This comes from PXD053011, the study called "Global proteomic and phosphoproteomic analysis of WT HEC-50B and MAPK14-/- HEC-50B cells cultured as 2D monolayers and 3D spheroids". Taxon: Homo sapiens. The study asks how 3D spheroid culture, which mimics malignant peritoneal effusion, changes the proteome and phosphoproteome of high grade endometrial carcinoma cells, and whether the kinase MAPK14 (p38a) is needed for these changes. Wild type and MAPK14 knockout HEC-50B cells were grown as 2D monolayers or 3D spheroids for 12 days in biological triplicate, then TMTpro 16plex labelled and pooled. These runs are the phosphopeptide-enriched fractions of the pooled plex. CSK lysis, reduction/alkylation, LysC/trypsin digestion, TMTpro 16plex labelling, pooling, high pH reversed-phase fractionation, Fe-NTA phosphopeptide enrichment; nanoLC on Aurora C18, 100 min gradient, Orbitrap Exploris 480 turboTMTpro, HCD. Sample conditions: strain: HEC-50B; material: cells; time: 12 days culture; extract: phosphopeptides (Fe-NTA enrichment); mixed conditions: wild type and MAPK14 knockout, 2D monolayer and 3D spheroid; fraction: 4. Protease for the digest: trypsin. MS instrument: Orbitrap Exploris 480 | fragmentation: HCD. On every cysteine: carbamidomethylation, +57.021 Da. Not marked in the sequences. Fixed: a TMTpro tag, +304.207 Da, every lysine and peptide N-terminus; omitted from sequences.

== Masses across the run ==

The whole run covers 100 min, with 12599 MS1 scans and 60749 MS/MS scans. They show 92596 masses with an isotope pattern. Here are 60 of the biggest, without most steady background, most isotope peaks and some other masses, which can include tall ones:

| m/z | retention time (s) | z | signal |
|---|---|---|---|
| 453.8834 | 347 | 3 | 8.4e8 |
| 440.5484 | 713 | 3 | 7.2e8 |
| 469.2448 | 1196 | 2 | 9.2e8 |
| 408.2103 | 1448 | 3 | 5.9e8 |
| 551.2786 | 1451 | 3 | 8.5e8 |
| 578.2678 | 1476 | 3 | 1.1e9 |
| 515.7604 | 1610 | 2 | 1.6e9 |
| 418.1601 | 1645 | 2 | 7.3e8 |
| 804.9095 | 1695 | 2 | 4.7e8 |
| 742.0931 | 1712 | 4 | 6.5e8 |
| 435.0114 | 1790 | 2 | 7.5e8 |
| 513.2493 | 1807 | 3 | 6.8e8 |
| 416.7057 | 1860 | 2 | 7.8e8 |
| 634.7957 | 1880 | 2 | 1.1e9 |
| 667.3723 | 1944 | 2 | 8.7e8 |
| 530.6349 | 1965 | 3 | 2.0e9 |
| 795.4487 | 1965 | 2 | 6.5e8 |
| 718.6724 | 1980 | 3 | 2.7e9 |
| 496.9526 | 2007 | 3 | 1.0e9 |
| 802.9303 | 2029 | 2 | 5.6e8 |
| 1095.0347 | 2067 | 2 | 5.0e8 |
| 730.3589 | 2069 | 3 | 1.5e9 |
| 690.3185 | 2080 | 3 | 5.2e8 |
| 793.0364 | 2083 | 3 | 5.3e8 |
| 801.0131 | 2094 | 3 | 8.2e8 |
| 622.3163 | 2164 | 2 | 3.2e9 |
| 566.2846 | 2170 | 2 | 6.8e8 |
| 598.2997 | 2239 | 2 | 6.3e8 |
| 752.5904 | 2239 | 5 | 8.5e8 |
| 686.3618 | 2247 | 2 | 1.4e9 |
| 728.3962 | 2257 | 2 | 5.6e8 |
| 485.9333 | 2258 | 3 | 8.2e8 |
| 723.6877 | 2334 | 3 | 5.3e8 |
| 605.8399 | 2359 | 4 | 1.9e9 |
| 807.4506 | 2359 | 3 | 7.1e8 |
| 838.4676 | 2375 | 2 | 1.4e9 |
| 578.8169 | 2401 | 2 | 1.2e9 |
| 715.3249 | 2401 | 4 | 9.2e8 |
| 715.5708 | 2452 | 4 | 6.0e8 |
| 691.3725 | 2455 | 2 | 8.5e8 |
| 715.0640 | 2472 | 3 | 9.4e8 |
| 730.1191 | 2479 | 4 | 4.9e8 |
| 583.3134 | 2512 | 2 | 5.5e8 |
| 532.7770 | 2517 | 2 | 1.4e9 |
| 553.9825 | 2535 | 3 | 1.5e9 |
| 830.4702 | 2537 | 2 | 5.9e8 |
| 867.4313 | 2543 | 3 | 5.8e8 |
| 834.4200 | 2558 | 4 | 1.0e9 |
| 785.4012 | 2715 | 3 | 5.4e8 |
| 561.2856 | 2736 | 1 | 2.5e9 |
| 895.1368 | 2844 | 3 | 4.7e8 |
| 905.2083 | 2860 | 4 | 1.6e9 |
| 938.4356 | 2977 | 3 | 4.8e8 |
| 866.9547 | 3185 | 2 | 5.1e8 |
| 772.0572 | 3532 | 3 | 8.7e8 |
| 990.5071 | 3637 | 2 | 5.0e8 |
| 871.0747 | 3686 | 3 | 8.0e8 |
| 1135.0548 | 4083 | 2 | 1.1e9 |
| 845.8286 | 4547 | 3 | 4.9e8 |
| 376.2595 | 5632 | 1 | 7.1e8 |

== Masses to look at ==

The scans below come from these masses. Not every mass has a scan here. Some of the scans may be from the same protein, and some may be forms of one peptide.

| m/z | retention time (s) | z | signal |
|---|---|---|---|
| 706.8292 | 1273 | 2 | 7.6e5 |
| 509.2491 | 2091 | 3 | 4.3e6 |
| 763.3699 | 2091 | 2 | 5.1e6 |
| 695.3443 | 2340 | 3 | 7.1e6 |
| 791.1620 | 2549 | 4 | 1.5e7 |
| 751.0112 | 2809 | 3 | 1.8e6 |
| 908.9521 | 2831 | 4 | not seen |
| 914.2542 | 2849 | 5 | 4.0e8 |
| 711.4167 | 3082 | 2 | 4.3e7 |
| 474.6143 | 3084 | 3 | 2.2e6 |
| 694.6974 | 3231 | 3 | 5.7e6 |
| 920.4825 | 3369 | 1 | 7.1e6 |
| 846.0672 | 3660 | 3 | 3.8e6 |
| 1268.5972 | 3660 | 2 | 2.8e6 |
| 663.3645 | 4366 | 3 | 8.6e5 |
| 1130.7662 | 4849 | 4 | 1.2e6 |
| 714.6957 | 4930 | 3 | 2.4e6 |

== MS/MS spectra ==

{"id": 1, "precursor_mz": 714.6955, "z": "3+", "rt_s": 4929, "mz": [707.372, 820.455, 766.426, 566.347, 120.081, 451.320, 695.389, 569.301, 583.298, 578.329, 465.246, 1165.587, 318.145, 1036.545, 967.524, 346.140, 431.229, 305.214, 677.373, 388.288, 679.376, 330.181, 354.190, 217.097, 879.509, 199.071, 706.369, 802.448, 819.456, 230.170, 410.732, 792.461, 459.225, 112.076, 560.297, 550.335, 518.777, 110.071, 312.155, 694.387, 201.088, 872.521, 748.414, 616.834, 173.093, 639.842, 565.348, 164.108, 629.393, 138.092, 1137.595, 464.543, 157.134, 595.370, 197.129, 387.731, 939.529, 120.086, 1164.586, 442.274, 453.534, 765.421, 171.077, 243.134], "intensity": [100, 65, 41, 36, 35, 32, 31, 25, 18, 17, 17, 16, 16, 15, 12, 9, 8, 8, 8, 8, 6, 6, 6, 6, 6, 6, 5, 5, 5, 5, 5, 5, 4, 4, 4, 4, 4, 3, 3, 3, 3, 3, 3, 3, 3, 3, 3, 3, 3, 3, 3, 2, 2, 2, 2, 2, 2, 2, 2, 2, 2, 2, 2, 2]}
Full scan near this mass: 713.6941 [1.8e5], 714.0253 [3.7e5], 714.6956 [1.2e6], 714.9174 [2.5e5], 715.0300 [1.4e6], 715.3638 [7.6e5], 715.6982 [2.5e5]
Marked peaks: 120.081 [immonium F] | 173.093 [AE-CO internal] | 201.088 [AE internal] | 243.134 [LE internal] | 305.214 [whole tag] | 451.320 [y(1)] | 465.246 [b(1)] | 550.335 [a(2)] | 566.347 [y(2)] | 578.329 [b(2)] | 677.373 [y(3)-H2O] | 679.376 [a(3)] | 695.389 [y(3)] | 707.372 [b(3)] | 748.414 [y(4)-H2O] | 766.426 [y(4)] | 792.461 [a(4)] | 802.448 [b(4)-H2O] | 820.455 [b(4)] | 879.509 [y(5)] | 939.529 [a(5)] | 967.524 [b(5)] | 1036.545 [b(6)-H3PO4] | 1165.587 [b(7)-H3PO4]
Rank 1: CLELFS[Phospho]ELAEDK - almost certain

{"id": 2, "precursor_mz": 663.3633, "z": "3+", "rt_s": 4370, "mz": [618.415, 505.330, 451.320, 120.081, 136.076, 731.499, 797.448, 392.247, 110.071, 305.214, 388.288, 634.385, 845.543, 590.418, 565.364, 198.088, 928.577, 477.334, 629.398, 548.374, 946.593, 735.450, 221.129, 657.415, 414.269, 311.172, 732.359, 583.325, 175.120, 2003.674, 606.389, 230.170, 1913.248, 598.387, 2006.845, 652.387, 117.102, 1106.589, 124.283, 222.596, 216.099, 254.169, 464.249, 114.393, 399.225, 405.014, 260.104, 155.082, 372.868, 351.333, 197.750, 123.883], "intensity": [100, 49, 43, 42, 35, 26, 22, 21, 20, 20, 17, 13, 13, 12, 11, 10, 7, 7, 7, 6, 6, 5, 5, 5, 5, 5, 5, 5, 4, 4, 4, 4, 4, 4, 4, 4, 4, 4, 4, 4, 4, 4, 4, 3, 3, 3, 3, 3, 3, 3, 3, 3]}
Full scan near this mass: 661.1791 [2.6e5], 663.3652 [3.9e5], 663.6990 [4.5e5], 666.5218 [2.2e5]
Marked peaks: 120.081 [immonium F] | 136.076 [immonium Y] | 198.088 [NT-H2O internal] | 216.099 [NT internal] | 305.214 [whole tag] | 392.247 [b(1)] | 399.225 [y(4)-H3PO4^2] | 451.320 [y(1)] | 477.334 [a(2)] | 505.330 [b(2)] | 565.364 [y(2)] | 590.418 [a(3)] | 618.415 [b(3)] | 634.385 [y(3)-H3PO4] | 731.499 [b(4)] | 732.359 [y(3)] | 797.448 [y(4)-H3PO4] | 845.543 [b(5)] | 928.577 [b(6)-H2O] | 946.593 [b(6)]
Rank 1: SLIINTFYS[Phospho]NK - almost certain

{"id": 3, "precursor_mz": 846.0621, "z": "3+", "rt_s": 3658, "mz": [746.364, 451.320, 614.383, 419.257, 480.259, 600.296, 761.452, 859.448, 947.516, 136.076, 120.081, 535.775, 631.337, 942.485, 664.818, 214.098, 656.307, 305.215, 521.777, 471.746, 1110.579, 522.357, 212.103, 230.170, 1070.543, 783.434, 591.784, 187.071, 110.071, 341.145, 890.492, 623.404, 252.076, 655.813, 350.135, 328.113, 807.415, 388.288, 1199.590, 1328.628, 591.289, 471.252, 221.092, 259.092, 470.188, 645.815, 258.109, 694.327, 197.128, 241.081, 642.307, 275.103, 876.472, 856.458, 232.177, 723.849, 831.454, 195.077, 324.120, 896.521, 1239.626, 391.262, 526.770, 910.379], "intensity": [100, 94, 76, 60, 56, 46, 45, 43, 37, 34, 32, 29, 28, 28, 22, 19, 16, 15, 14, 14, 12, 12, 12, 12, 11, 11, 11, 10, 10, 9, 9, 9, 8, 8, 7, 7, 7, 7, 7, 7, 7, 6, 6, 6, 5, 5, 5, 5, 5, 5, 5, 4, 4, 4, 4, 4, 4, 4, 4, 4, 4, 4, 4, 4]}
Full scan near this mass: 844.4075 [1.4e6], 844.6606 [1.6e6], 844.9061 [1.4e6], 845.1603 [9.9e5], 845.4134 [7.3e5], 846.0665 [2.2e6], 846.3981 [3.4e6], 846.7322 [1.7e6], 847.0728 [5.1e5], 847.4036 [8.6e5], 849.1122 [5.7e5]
Marked peaks: 120.081 [immonium F] | 136.076 [immonium Y] | 187.071 [GE internal] | 221.092 [YG internal] | 241.081 [EE-H2O internal] | 258.109 [QE internal] | 259.092 [EE internal] | 305.215 [whole tag] | 328.113 [PDD internal] | 350.135 [EYG internal] | 391.262 [a(1)] | 419.257 [b(1)] | 451.320 [y(1)] | 614.383 [y(2)] | 631.337 [b(3)] | 746.364 [b(4)] | 761.452 [y(3)] | 831.454 [a(5)] | 859.448 [b(5)] | 890.492 [y(4)] | 942.485 [b(6)-H3PO4] | 947.516 [y(5)] | 1070.543 [b(7)-H3PO4] | 1110.579 [y(6)] | 1199.590 [b(8)-H3PO4] | 1239.626 [y(7)] | 1328.628 [b(9)-H3PO4]
Rank 1: NPDDIT[Phospho]QEEYGEFYK - almost certain

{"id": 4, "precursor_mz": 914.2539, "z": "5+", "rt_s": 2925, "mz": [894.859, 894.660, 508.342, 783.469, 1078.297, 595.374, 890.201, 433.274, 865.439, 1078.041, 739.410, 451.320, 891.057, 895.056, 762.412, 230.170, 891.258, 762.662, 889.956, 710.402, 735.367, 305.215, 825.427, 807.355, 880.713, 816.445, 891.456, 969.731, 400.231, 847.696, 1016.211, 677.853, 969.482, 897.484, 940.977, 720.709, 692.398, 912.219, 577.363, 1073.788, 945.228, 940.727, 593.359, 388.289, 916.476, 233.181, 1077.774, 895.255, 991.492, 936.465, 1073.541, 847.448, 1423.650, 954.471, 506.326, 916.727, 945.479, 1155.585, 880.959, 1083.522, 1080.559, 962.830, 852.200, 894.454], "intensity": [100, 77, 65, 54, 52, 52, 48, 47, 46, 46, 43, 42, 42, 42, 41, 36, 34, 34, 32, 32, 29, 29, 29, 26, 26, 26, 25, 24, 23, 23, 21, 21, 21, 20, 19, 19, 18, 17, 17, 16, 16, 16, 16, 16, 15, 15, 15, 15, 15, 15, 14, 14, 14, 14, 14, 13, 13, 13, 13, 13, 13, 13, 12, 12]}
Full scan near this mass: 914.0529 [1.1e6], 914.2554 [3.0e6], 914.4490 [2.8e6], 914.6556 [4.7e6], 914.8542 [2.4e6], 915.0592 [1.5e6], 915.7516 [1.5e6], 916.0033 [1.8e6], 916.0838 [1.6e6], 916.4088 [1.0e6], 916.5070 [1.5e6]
Marked peaks: 305.215 [whole tag] | 451.320 [y(1)] | 508.342 [y(2)] | 577.363 [y(3)-H2O] | 595.374 [y(3)] | 677.853 [b(6)^2] | 710.402 [y(4)] | 720.709 [b(10)^3] | 735.367 [b(7)^2] | 825.427 [y(5)] | 894.660 [p-H3PO4^5] | 894.859 [p-H3PO4^5 isotope] | 895.056 [p-H3PO4^5 2nd isotope] | 895.255 [p-H3PO4^5 3rd isotope] | 936.465 [y(6)-H2O] | 954.471 [y(6)] | 1016.211 [b(15)^3] | 1080.559 [b(10)^2] | 1083.522 [y(7)] | 1155.585 [y(16)-H3PO4^2] | 1423.650 [y(11)-H3PO4]
Rank 1: EEEDKDDEEKPKIEDVGS[Phospho]DEEDDSGK - highly likely

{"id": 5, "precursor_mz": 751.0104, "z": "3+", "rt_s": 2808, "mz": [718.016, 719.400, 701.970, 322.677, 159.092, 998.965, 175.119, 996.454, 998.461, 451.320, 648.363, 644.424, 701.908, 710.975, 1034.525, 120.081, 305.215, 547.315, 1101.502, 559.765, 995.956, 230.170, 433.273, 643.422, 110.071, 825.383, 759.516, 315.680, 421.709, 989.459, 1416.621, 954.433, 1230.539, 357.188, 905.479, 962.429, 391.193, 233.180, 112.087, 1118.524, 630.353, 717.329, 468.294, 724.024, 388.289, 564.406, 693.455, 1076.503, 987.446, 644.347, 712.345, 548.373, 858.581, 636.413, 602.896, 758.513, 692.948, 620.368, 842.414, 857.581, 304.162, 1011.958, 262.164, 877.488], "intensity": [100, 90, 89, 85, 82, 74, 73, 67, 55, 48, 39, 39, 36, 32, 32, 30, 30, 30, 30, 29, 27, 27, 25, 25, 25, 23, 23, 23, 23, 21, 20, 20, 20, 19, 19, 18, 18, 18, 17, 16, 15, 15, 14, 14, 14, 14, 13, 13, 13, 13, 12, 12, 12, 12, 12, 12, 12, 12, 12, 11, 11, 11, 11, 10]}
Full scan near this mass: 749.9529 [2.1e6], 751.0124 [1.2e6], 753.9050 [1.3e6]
Marked peaks: 112.087 [immonium R-NH3] | 120.081 [immonium F] | 159.092 [immonium W] | 175.119 [y(1)] | 304.162 [y(2)] | 305.215 [whole tag] | 322.677 [y(5)^2] | 357.188 [y(6)-H3PO4^2] | 391.193 [y(3)] | 421.709 [y(7)-H3PO4^2] | 433.273 [b(1)] | 547.315 [b(2)] | 559.765 [y(9)-H3PO4^2] | 620.368 [a(3)] | 630.353 [b(3)-H2O] | 644.347 [y(5)] | 648.363 [b(3)] | 717.329 [y(11)-H3PO4^2] | 718.016 [p-H3PO4^3] | 719.400 [b(4)] | 842.414 [y(7)-H3PO4] | 877.488 [a(5)] | 905.479 [b(5)] | 989.459 [b(14)-H3PO4^2] | 1034.525 [b(6)] | 1118.524 [y(9)-H3PO4]
Rank 1: QNTAWEFEES[Phospho]PRSER with an M+1 precursor - almost certain

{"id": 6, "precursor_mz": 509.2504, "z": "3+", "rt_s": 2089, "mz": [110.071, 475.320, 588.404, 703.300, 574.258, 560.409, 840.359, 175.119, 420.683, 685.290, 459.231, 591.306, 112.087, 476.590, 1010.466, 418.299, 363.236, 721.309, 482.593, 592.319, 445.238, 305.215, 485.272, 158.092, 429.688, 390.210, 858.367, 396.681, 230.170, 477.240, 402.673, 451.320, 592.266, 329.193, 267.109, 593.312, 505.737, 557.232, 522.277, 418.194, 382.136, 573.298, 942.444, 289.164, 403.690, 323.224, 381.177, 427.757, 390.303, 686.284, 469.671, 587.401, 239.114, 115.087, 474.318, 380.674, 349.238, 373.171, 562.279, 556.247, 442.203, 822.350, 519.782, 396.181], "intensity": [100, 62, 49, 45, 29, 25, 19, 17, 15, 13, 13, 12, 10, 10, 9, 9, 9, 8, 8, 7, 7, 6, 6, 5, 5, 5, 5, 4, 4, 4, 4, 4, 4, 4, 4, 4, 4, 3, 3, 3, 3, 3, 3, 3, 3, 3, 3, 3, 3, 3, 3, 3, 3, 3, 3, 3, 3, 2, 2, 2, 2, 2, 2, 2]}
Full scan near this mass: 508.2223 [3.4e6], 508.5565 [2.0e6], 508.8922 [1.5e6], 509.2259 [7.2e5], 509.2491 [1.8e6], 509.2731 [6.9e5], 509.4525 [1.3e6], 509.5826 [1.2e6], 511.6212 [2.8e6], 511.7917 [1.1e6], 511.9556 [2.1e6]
Marked peaks: 110.071 [immonium H] | 112.087 [immonium R-NH3] | 158.092 [y(1)-NH3] | 175.119 [y(1)] | 239.114 [HE-CO internal] | 267.109 [HE internal] | 289.164 [y(2)] | 305.215 [whole tag] | 363.236 [b(4)^2] | 382.136 [HED internal] | 390.210 [y(3)] | 390.303 [a(1)] | 418.299 [b(1)] | 420.683 [y(7)-H3PO4^2] | 427.757 [b(5)^2] | 459.231 [y(4)-H3PO4] | 469.671 [y(7)^2] | 475.320 [b(2)] | 476.590 [p-H3PO4^3] | 485.272 [b(6)^2] | 505.737 [y(9)-H3PO4^2] | 519.782 [b(7)-H3PO4^2] | 560.409 [a(3)] | 574.258 [y(5)-H3PO4] | 588.404 [b(3)] | 703.300 [y(6)-H3PO4] | 840.359 [y(7)-H3PO4] | 1010.466 [y(9)-H3PO4]
Rank 1: LGIHEDS[Phospho]TNR - almost certain

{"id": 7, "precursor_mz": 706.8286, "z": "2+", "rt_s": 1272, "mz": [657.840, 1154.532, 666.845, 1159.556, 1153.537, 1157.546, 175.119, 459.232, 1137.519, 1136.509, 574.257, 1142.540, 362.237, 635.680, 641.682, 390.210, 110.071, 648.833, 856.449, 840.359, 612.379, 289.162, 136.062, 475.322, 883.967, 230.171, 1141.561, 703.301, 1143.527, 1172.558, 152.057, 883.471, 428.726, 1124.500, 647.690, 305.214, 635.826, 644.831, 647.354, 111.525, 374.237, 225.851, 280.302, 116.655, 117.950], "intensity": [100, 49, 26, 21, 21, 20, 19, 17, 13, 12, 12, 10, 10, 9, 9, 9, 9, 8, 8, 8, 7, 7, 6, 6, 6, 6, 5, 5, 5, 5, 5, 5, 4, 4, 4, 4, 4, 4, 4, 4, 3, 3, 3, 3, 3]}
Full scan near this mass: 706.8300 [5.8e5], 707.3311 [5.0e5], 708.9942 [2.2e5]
Against scan 6, the neutral mass is about 113.09 Da lighter. Shared peaks include scan 6's y(1), y(2) and y(3). Shifted by that mass, divided by the ion's charge: scan 6's b(2) to 362.237 (b(1) here), b(3) to 475.322 (b(2) here), b(6)^2 to 428.726 (b(5)^2 here).
Marked peaks: 110.071 [immonium H] | 175.119 [y(1)] | 289.162 [y(2)] | 305.214 [whole tag] | 362.237 [b(1)] | 390.210 [y(3)] | 428.726 [b(5)^2] | 459.232 [y(4)-H3PO4] | 475.322 [b(2)] | 574.257 [y(5)-H3PO4] | 612.379 [b(3)] | 657.840 [p-H3PO4^2] | 703.301 [y(6)-H3PO4] | 840.359 [y(7)-H3PO4] | 856.449 [b(5)] | 1124.500 [b(7)]
Rank 1: GIHEDS[Phospho]TNR - highly likely

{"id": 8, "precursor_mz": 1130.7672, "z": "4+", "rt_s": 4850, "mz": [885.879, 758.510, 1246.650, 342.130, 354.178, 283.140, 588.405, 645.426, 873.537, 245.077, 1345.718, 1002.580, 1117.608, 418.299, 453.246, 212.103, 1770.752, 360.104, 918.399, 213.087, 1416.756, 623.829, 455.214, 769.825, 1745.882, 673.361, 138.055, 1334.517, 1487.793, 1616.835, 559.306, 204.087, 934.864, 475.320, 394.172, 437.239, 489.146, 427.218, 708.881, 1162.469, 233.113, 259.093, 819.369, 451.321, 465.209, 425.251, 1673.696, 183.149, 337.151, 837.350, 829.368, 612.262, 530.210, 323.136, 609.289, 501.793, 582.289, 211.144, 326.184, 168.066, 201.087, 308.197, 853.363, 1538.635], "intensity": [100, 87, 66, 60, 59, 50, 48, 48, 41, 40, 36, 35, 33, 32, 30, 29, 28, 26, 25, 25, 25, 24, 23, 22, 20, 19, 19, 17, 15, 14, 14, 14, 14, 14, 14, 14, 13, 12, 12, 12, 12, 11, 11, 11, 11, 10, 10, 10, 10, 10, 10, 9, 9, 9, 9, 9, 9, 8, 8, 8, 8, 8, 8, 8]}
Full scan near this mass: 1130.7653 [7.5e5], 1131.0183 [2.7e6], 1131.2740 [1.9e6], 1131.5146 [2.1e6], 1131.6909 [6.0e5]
Marked peaks: 183.149 [IP-CO internal] | 201.087 [AE internal] | 211.144 [IP internal] | 212.103 [PN internal] | 213.087 [PD internal] | 233.113 [y(2)] | 245.077 [DE internal] | 259.093 [EE internal] | 283.140 [PNA internal] | 308.197 [IPP internal] | 342.130 [PDE internal] | 354.178 [PNAA internal] | 360.104 [DED internal] | 418.299 [b(1)] | 437.239 [EIPP internal] | 453.246 [PNAAV internal] | 455.214 [PDEI internal] | 475.320 [b(2)] | 489.146 [DEDE internal] | 588.405 [b(3)] | 609.289 [PPLEGD internal] | 645.426 [b(4)] | 758.510 [b(5)] | 837.350 [y(15)-H3PO4^2] | 873.537 [b(6)] | 885.879 [y(16)-H3PO4^2] | 918.399 [y(8)-H3PO4] | 934.864 [y(16)^2] | 1002.580 [b(7)] | 1117.608 [b(8)] | 1162.469 [y(10)-H3PO4] | 1246.650 [b(9)] | 1334.517 [y(12)-H3PO4] | 1345.718 [b(10)] | 1416.756 [b(11)] | 1487.793 [b(12)] | 1616.835 [b(13)] | 1673.696 [y(15)-H3PO4] | 1745.882 [b(14)] | 1770.752 [y(16)-H3PO4]
Rank 1: LGLGIDEDEVAAEEPNAAVPDEIPPLEGDEDAS[Phospho]RMEEVD - almost certain

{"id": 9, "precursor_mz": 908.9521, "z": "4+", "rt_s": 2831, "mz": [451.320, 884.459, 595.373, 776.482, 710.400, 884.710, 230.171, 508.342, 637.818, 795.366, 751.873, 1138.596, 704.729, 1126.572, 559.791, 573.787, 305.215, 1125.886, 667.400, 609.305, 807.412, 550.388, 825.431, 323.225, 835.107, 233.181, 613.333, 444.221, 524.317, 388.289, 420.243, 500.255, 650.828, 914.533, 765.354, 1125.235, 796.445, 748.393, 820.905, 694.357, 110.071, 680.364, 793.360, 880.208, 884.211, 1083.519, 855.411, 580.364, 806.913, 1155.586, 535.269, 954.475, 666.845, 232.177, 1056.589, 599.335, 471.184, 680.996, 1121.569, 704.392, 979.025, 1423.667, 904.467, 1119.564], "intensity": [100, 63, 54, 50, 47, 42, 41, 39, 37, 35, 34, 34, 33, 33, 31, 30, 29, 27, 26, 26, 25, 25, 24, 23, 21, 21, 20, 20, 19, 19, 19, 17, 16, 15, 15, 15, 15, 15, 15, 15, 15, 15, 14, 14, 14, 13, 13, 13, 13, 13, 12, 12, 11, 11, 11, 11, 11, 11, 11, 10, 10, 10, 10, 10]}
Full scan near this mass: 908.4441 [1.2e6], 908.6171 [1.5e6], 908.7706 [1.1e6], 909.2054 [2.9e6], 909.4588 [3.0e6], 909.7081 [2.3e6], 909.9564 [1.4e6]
Compared with scan 4, the neutral mass is about 934.45 Da lighter. Shared peaks include that scan's y(1), y(2), y(3), y(4), y(5), y(6) and y(7). Shifted by that mass, divided by the ion's charge: scan 4's b(10)^2 to 613.333 (b(5)^2 here), b(15)^3 to 704.729 (b(10)^3 here).
Marked peaks: 305.215 [whole tag] | 420.243 [b(1)] | 451.320 [y(1)] | 508.342 [y(2)] | 535.269 [b(2)] | 595.373 [y(3)] | 613.333 [b(5)^2] | 704.729 [b(10)^3] | 710.400 [y(4)] | 793.360 [b(4)] | 807.412 [y(5)-H2O] | 825.431 [y(5)] | 884.459 [p-H3PO4^4] | 884.710 [p-H3PO4^4 isotope] | 954.475 [y(6)] | 1056.589 [b(10)^2] | 1083.519 [y(7)] | 1155.586 [y(16)-H3PO4^2] | 1423.667 [y(11)-H3PO4]
Rank 1: DDEEKPKIEDVGS[Phospho]DEEDDSGK - almost certain

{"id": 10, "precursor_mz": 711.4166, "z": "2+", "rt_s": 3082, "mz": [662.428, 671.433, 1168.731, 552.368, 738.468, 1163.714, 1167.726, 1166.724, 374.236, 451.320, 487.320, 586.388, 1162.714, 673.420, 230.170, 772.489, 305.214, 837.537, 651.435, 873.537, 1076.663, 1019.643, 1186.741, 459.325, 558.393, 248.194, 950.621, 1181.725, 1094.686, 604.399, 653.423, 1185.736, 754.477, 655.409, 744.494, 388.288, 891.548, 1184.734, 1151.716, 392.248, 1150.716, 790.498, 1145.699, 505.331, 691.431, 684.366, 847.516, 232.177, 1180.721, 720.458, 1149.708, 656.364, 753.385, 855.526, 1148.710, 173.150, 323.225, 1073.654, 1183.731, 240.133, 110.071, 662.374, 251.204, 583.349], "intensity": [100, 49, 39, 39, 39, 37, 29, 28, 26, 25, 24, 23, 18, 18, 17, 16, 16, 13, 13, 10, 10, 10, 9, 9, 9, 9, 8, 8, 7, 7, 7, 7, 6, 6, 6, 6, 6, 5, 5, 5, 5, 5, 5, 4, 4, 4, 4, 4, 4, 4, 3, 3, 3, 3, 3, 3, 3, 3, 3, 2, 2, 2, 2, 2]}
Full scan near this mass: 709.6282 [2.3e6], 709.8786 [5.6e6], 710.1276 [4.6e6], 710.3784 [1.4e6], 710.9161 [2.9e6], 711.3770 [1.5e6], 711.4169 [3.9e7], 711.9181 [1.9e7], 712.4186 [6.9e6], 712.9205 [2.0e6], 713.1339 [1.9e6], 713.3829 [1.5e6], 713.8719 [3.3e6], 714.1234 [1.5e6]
Marked peaks: 305.214 [whole tag] | 451.320 [y(1)] | 487.320 [b(2)-H3PO4] | 552.368 [y(2)] | 586.388 [b(3)-H3PO4] | 651.435 [y(3)] | 656.364 [a(3)] | 662.428 [p-H3PO4^2] | 673.420 [b(4)-H3PO4] | 684.366 [b(3)] | 720.458 [y(4)-H2O] | 738.468 [y(4)] | 753.385 [b(4)-H2O] | 772.489 [b(5)-H3PO4] | 837.537 [y(5)] | 873.537 [b(6)-H3PO4] | 950.621 [y(6)]
Rank 1: S[Phospho]LVSVTK - almost certain

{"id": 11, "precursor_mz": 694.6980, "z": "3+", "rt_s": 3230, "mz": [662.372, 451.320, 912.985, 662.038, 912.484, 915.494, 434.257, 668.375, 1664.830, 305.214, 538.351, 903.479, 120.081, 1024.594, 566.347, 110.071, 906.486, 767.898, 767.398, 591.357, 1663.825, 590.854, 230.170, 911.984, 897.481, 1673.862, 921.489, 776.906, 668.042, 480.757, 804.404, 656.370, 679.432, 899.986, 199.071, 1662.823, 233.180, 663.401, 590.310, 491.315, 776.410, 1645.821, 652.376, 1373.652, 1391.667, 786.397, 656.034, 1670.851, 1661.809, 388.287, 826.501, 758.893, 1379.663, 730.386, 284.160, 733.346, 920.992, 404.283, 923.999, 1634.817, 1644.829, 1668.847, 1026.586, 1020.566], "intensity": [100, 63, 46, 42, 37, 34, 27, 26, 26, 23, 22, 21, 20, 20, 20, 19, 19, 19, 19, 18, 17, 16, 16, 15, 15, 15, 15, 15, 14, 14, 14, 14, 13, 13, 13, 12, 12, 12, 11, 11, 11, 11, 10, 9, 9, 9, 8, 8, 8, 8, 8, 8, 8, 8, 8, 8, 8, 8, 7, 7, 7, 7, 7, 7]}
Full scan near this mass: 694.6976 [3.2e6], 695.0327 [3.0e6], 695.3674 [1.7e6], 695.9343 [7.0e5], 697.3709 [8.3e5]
Marked peaks: 120.081 [immonium F] | 305.214 [whole tag] | 434.257 [b(1)] | 451.320 [y(1)] | 480.757 [b(6)-H3PO4^2] | 566.347 [y(2)] | 590.310 [b(3)-H3PO4] | 590.854 [y(7)^2] | 591.357 [y(7)^2 isotope] | 662.038 [p-H3PO4^3] | 679.432 [y(3)] | 767.398 [b(11)-H3PO4^2] | 767.898 [b(11)-H3PO4^2 isotope] | 804.404 [b(5)-H3PO4] | 826.501 [y(4)] | 1024.594 [y(6)]
Rank 1: ES[Phospho]SVDRPTFLDK - about even; or ESS[Phospho]VDRPTFLDK - about even
Too few site-determining ions to place the modification firmly.

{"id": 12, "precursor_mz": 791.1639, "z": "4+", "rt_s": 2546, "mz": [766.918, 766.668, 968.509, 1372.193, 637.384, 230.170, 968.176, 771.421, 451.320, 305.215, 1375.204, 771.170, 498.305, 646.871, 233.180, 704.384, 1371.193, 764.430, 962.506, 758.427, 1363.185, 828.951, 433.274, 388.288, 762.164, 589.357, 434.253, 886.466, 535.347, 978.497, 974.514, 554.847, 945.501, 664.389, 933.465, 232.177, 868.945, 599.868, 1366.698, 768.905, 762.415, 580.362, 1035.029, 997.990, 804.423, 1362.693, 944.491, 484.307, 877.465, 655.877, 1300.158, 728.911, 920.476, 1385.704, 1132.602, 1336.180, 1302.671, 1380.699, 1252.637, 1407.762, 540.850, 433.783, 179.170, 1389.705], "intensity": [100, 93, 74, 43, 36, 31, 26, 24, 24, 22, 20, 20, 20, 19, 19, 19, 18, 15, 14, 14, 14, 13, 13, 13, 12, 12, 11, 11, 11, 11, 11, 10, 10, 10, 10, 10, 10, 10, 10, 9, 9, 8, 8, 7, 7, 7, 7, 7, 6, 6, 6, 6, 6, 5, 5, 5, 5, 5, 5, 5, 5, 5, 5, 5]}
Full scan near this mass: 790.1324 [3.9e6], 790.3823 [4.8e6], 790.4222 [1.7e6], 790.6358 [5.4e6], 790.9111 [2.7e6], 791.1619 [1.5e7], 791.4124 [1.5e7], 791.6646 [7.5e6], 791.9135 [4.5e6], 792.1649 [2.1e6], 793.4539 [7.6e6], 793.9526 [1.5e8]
Marked peaks: 305.215 [whole tag] | 433.783 [b(2)^2] | 434.253 [b(1)] | 451.320 [y(1)] | 498.305 [b(3)^2] | 535.347 [y(4)^2] | 554.847 [b(4)^2] | 580.362 [y(2)] | 589.357 [b(5)-H3PO4^2] | 599.868 [y(5)^2] | 637.384 [y(3)] | 646.871 [b(6)-H3PO4^2] | 655.877 [y(6)-NH3^2] | 664.389 [y(6)^2] | 704.384 [b(7)-H3PO4^2] | 728.911 [y(7)^2] | 764.430 [y(8)^2] | 766.668 [p-H3PO4^4] | 766.918 [p-H3PO4^4 isotope] | 768.905 [b(8)-H3PO4^2] | 804.423 [b(9)-H3PO4^2] | 828.951 [y(9)^2] | 868.945 [b(10)-H3PO4^2] | 877.465 [y(10)-H2O^2] | 886.466 [y(10)^2] | 933.465 [b(11)-H3PO4^2] | 978.497 [y(12)-H3PO4^2] | 997.990 [b(12)-H3PO4^2] | 1035.029 [y(13)-H3PO4^2] | 1407.762 [b(7)-H3PO4]
Rank 1: EKEIS[Phospho]DDEAEEEKGEK - almost certain

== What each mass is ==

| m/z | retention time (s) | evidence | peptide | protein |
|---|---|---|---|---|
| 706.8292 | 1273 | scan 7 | GIHEDS[Phospho]TNR | HSP90AB1 |
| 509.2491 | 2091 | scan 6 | LGIHEDS[Phospho]TNR | HSP90AB1 |
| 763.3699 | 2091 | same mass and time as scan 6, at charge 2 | LGIHEDS[Phospho]TNR | HSP90AB1 |
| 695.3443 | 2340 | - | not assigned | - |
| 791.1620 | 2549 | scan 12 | EKEIS[Phospho]DDEAEEEKGEK | HSP90AB1 |
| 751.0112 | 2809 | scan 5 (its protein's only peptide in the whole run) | QNTAWEFEES[Phospho]PRSER with an M+1 precursor | TNRC6C (rests on one peptide) |
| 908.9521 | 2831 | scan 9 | DDEEKPKIEDVGS[Phospho]DEEDDSGK | HSP90AB1 (or a close relative) |
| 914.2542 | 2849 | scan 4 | EEEDKDDEEKPKIEDVGS[Phospho]DEEDDSGK | HSP90AB1 |
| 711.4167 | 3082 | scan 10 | S[Phospho]LVSVTK | HSP90AB1 (or a close relative) |
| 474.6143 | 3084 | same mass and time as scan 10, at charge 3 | S[Phospho]LVSVTK | HSP90AB1 (or a close relative) |
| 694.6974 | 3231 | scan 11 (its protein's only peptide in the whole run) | ES[Phospho]SVDRPTFLDK (site uncertain) | TNRC6C (rests on one peptide) |
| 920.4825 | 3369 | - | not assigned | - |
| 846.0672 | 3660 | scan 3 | NPDDIT[Phospho]QEEYGEFYK | HSP90AB1 |
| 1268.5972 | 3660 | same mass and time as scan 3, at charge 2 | NPDDIT[Phospho]QEEYGEFYK | HSP90AB1 |
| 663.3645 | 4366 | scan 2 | SLIINTFYS[Phospho]NK | HSP90AB1 (or a close relative) |
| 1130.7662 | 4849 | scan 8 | LGLGIDEDEVAAEEPNAAVPDEIPPLEGDEDAS[Phospho]RMEEVD | HSP90AB1 |
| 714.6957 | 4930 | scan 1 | CLELFS[Phospho]ELAEDK | HSP90AB1 |

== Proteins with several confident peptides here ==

- Scans 1, 2, 3, 4, 6, 7, 8, 9, 10 and 12: 10 peptides of Heat shock protein HSP 90-beta (HSP90AB1, P08238). These scans cover residues 26-36, 222-263, 292-306, 412-423, 439-448, 532-538 and 686-724 of its 724 residues. 3 of the peptides could also come from a close relative.
- Scans 5 and 11: 2 peptides of Trinucleotide repeat-containing gene 6C protein (TNRC6C, Q9HCJ0). These scans cover residues 666-680 and 1216-1227 of its 1936 residues.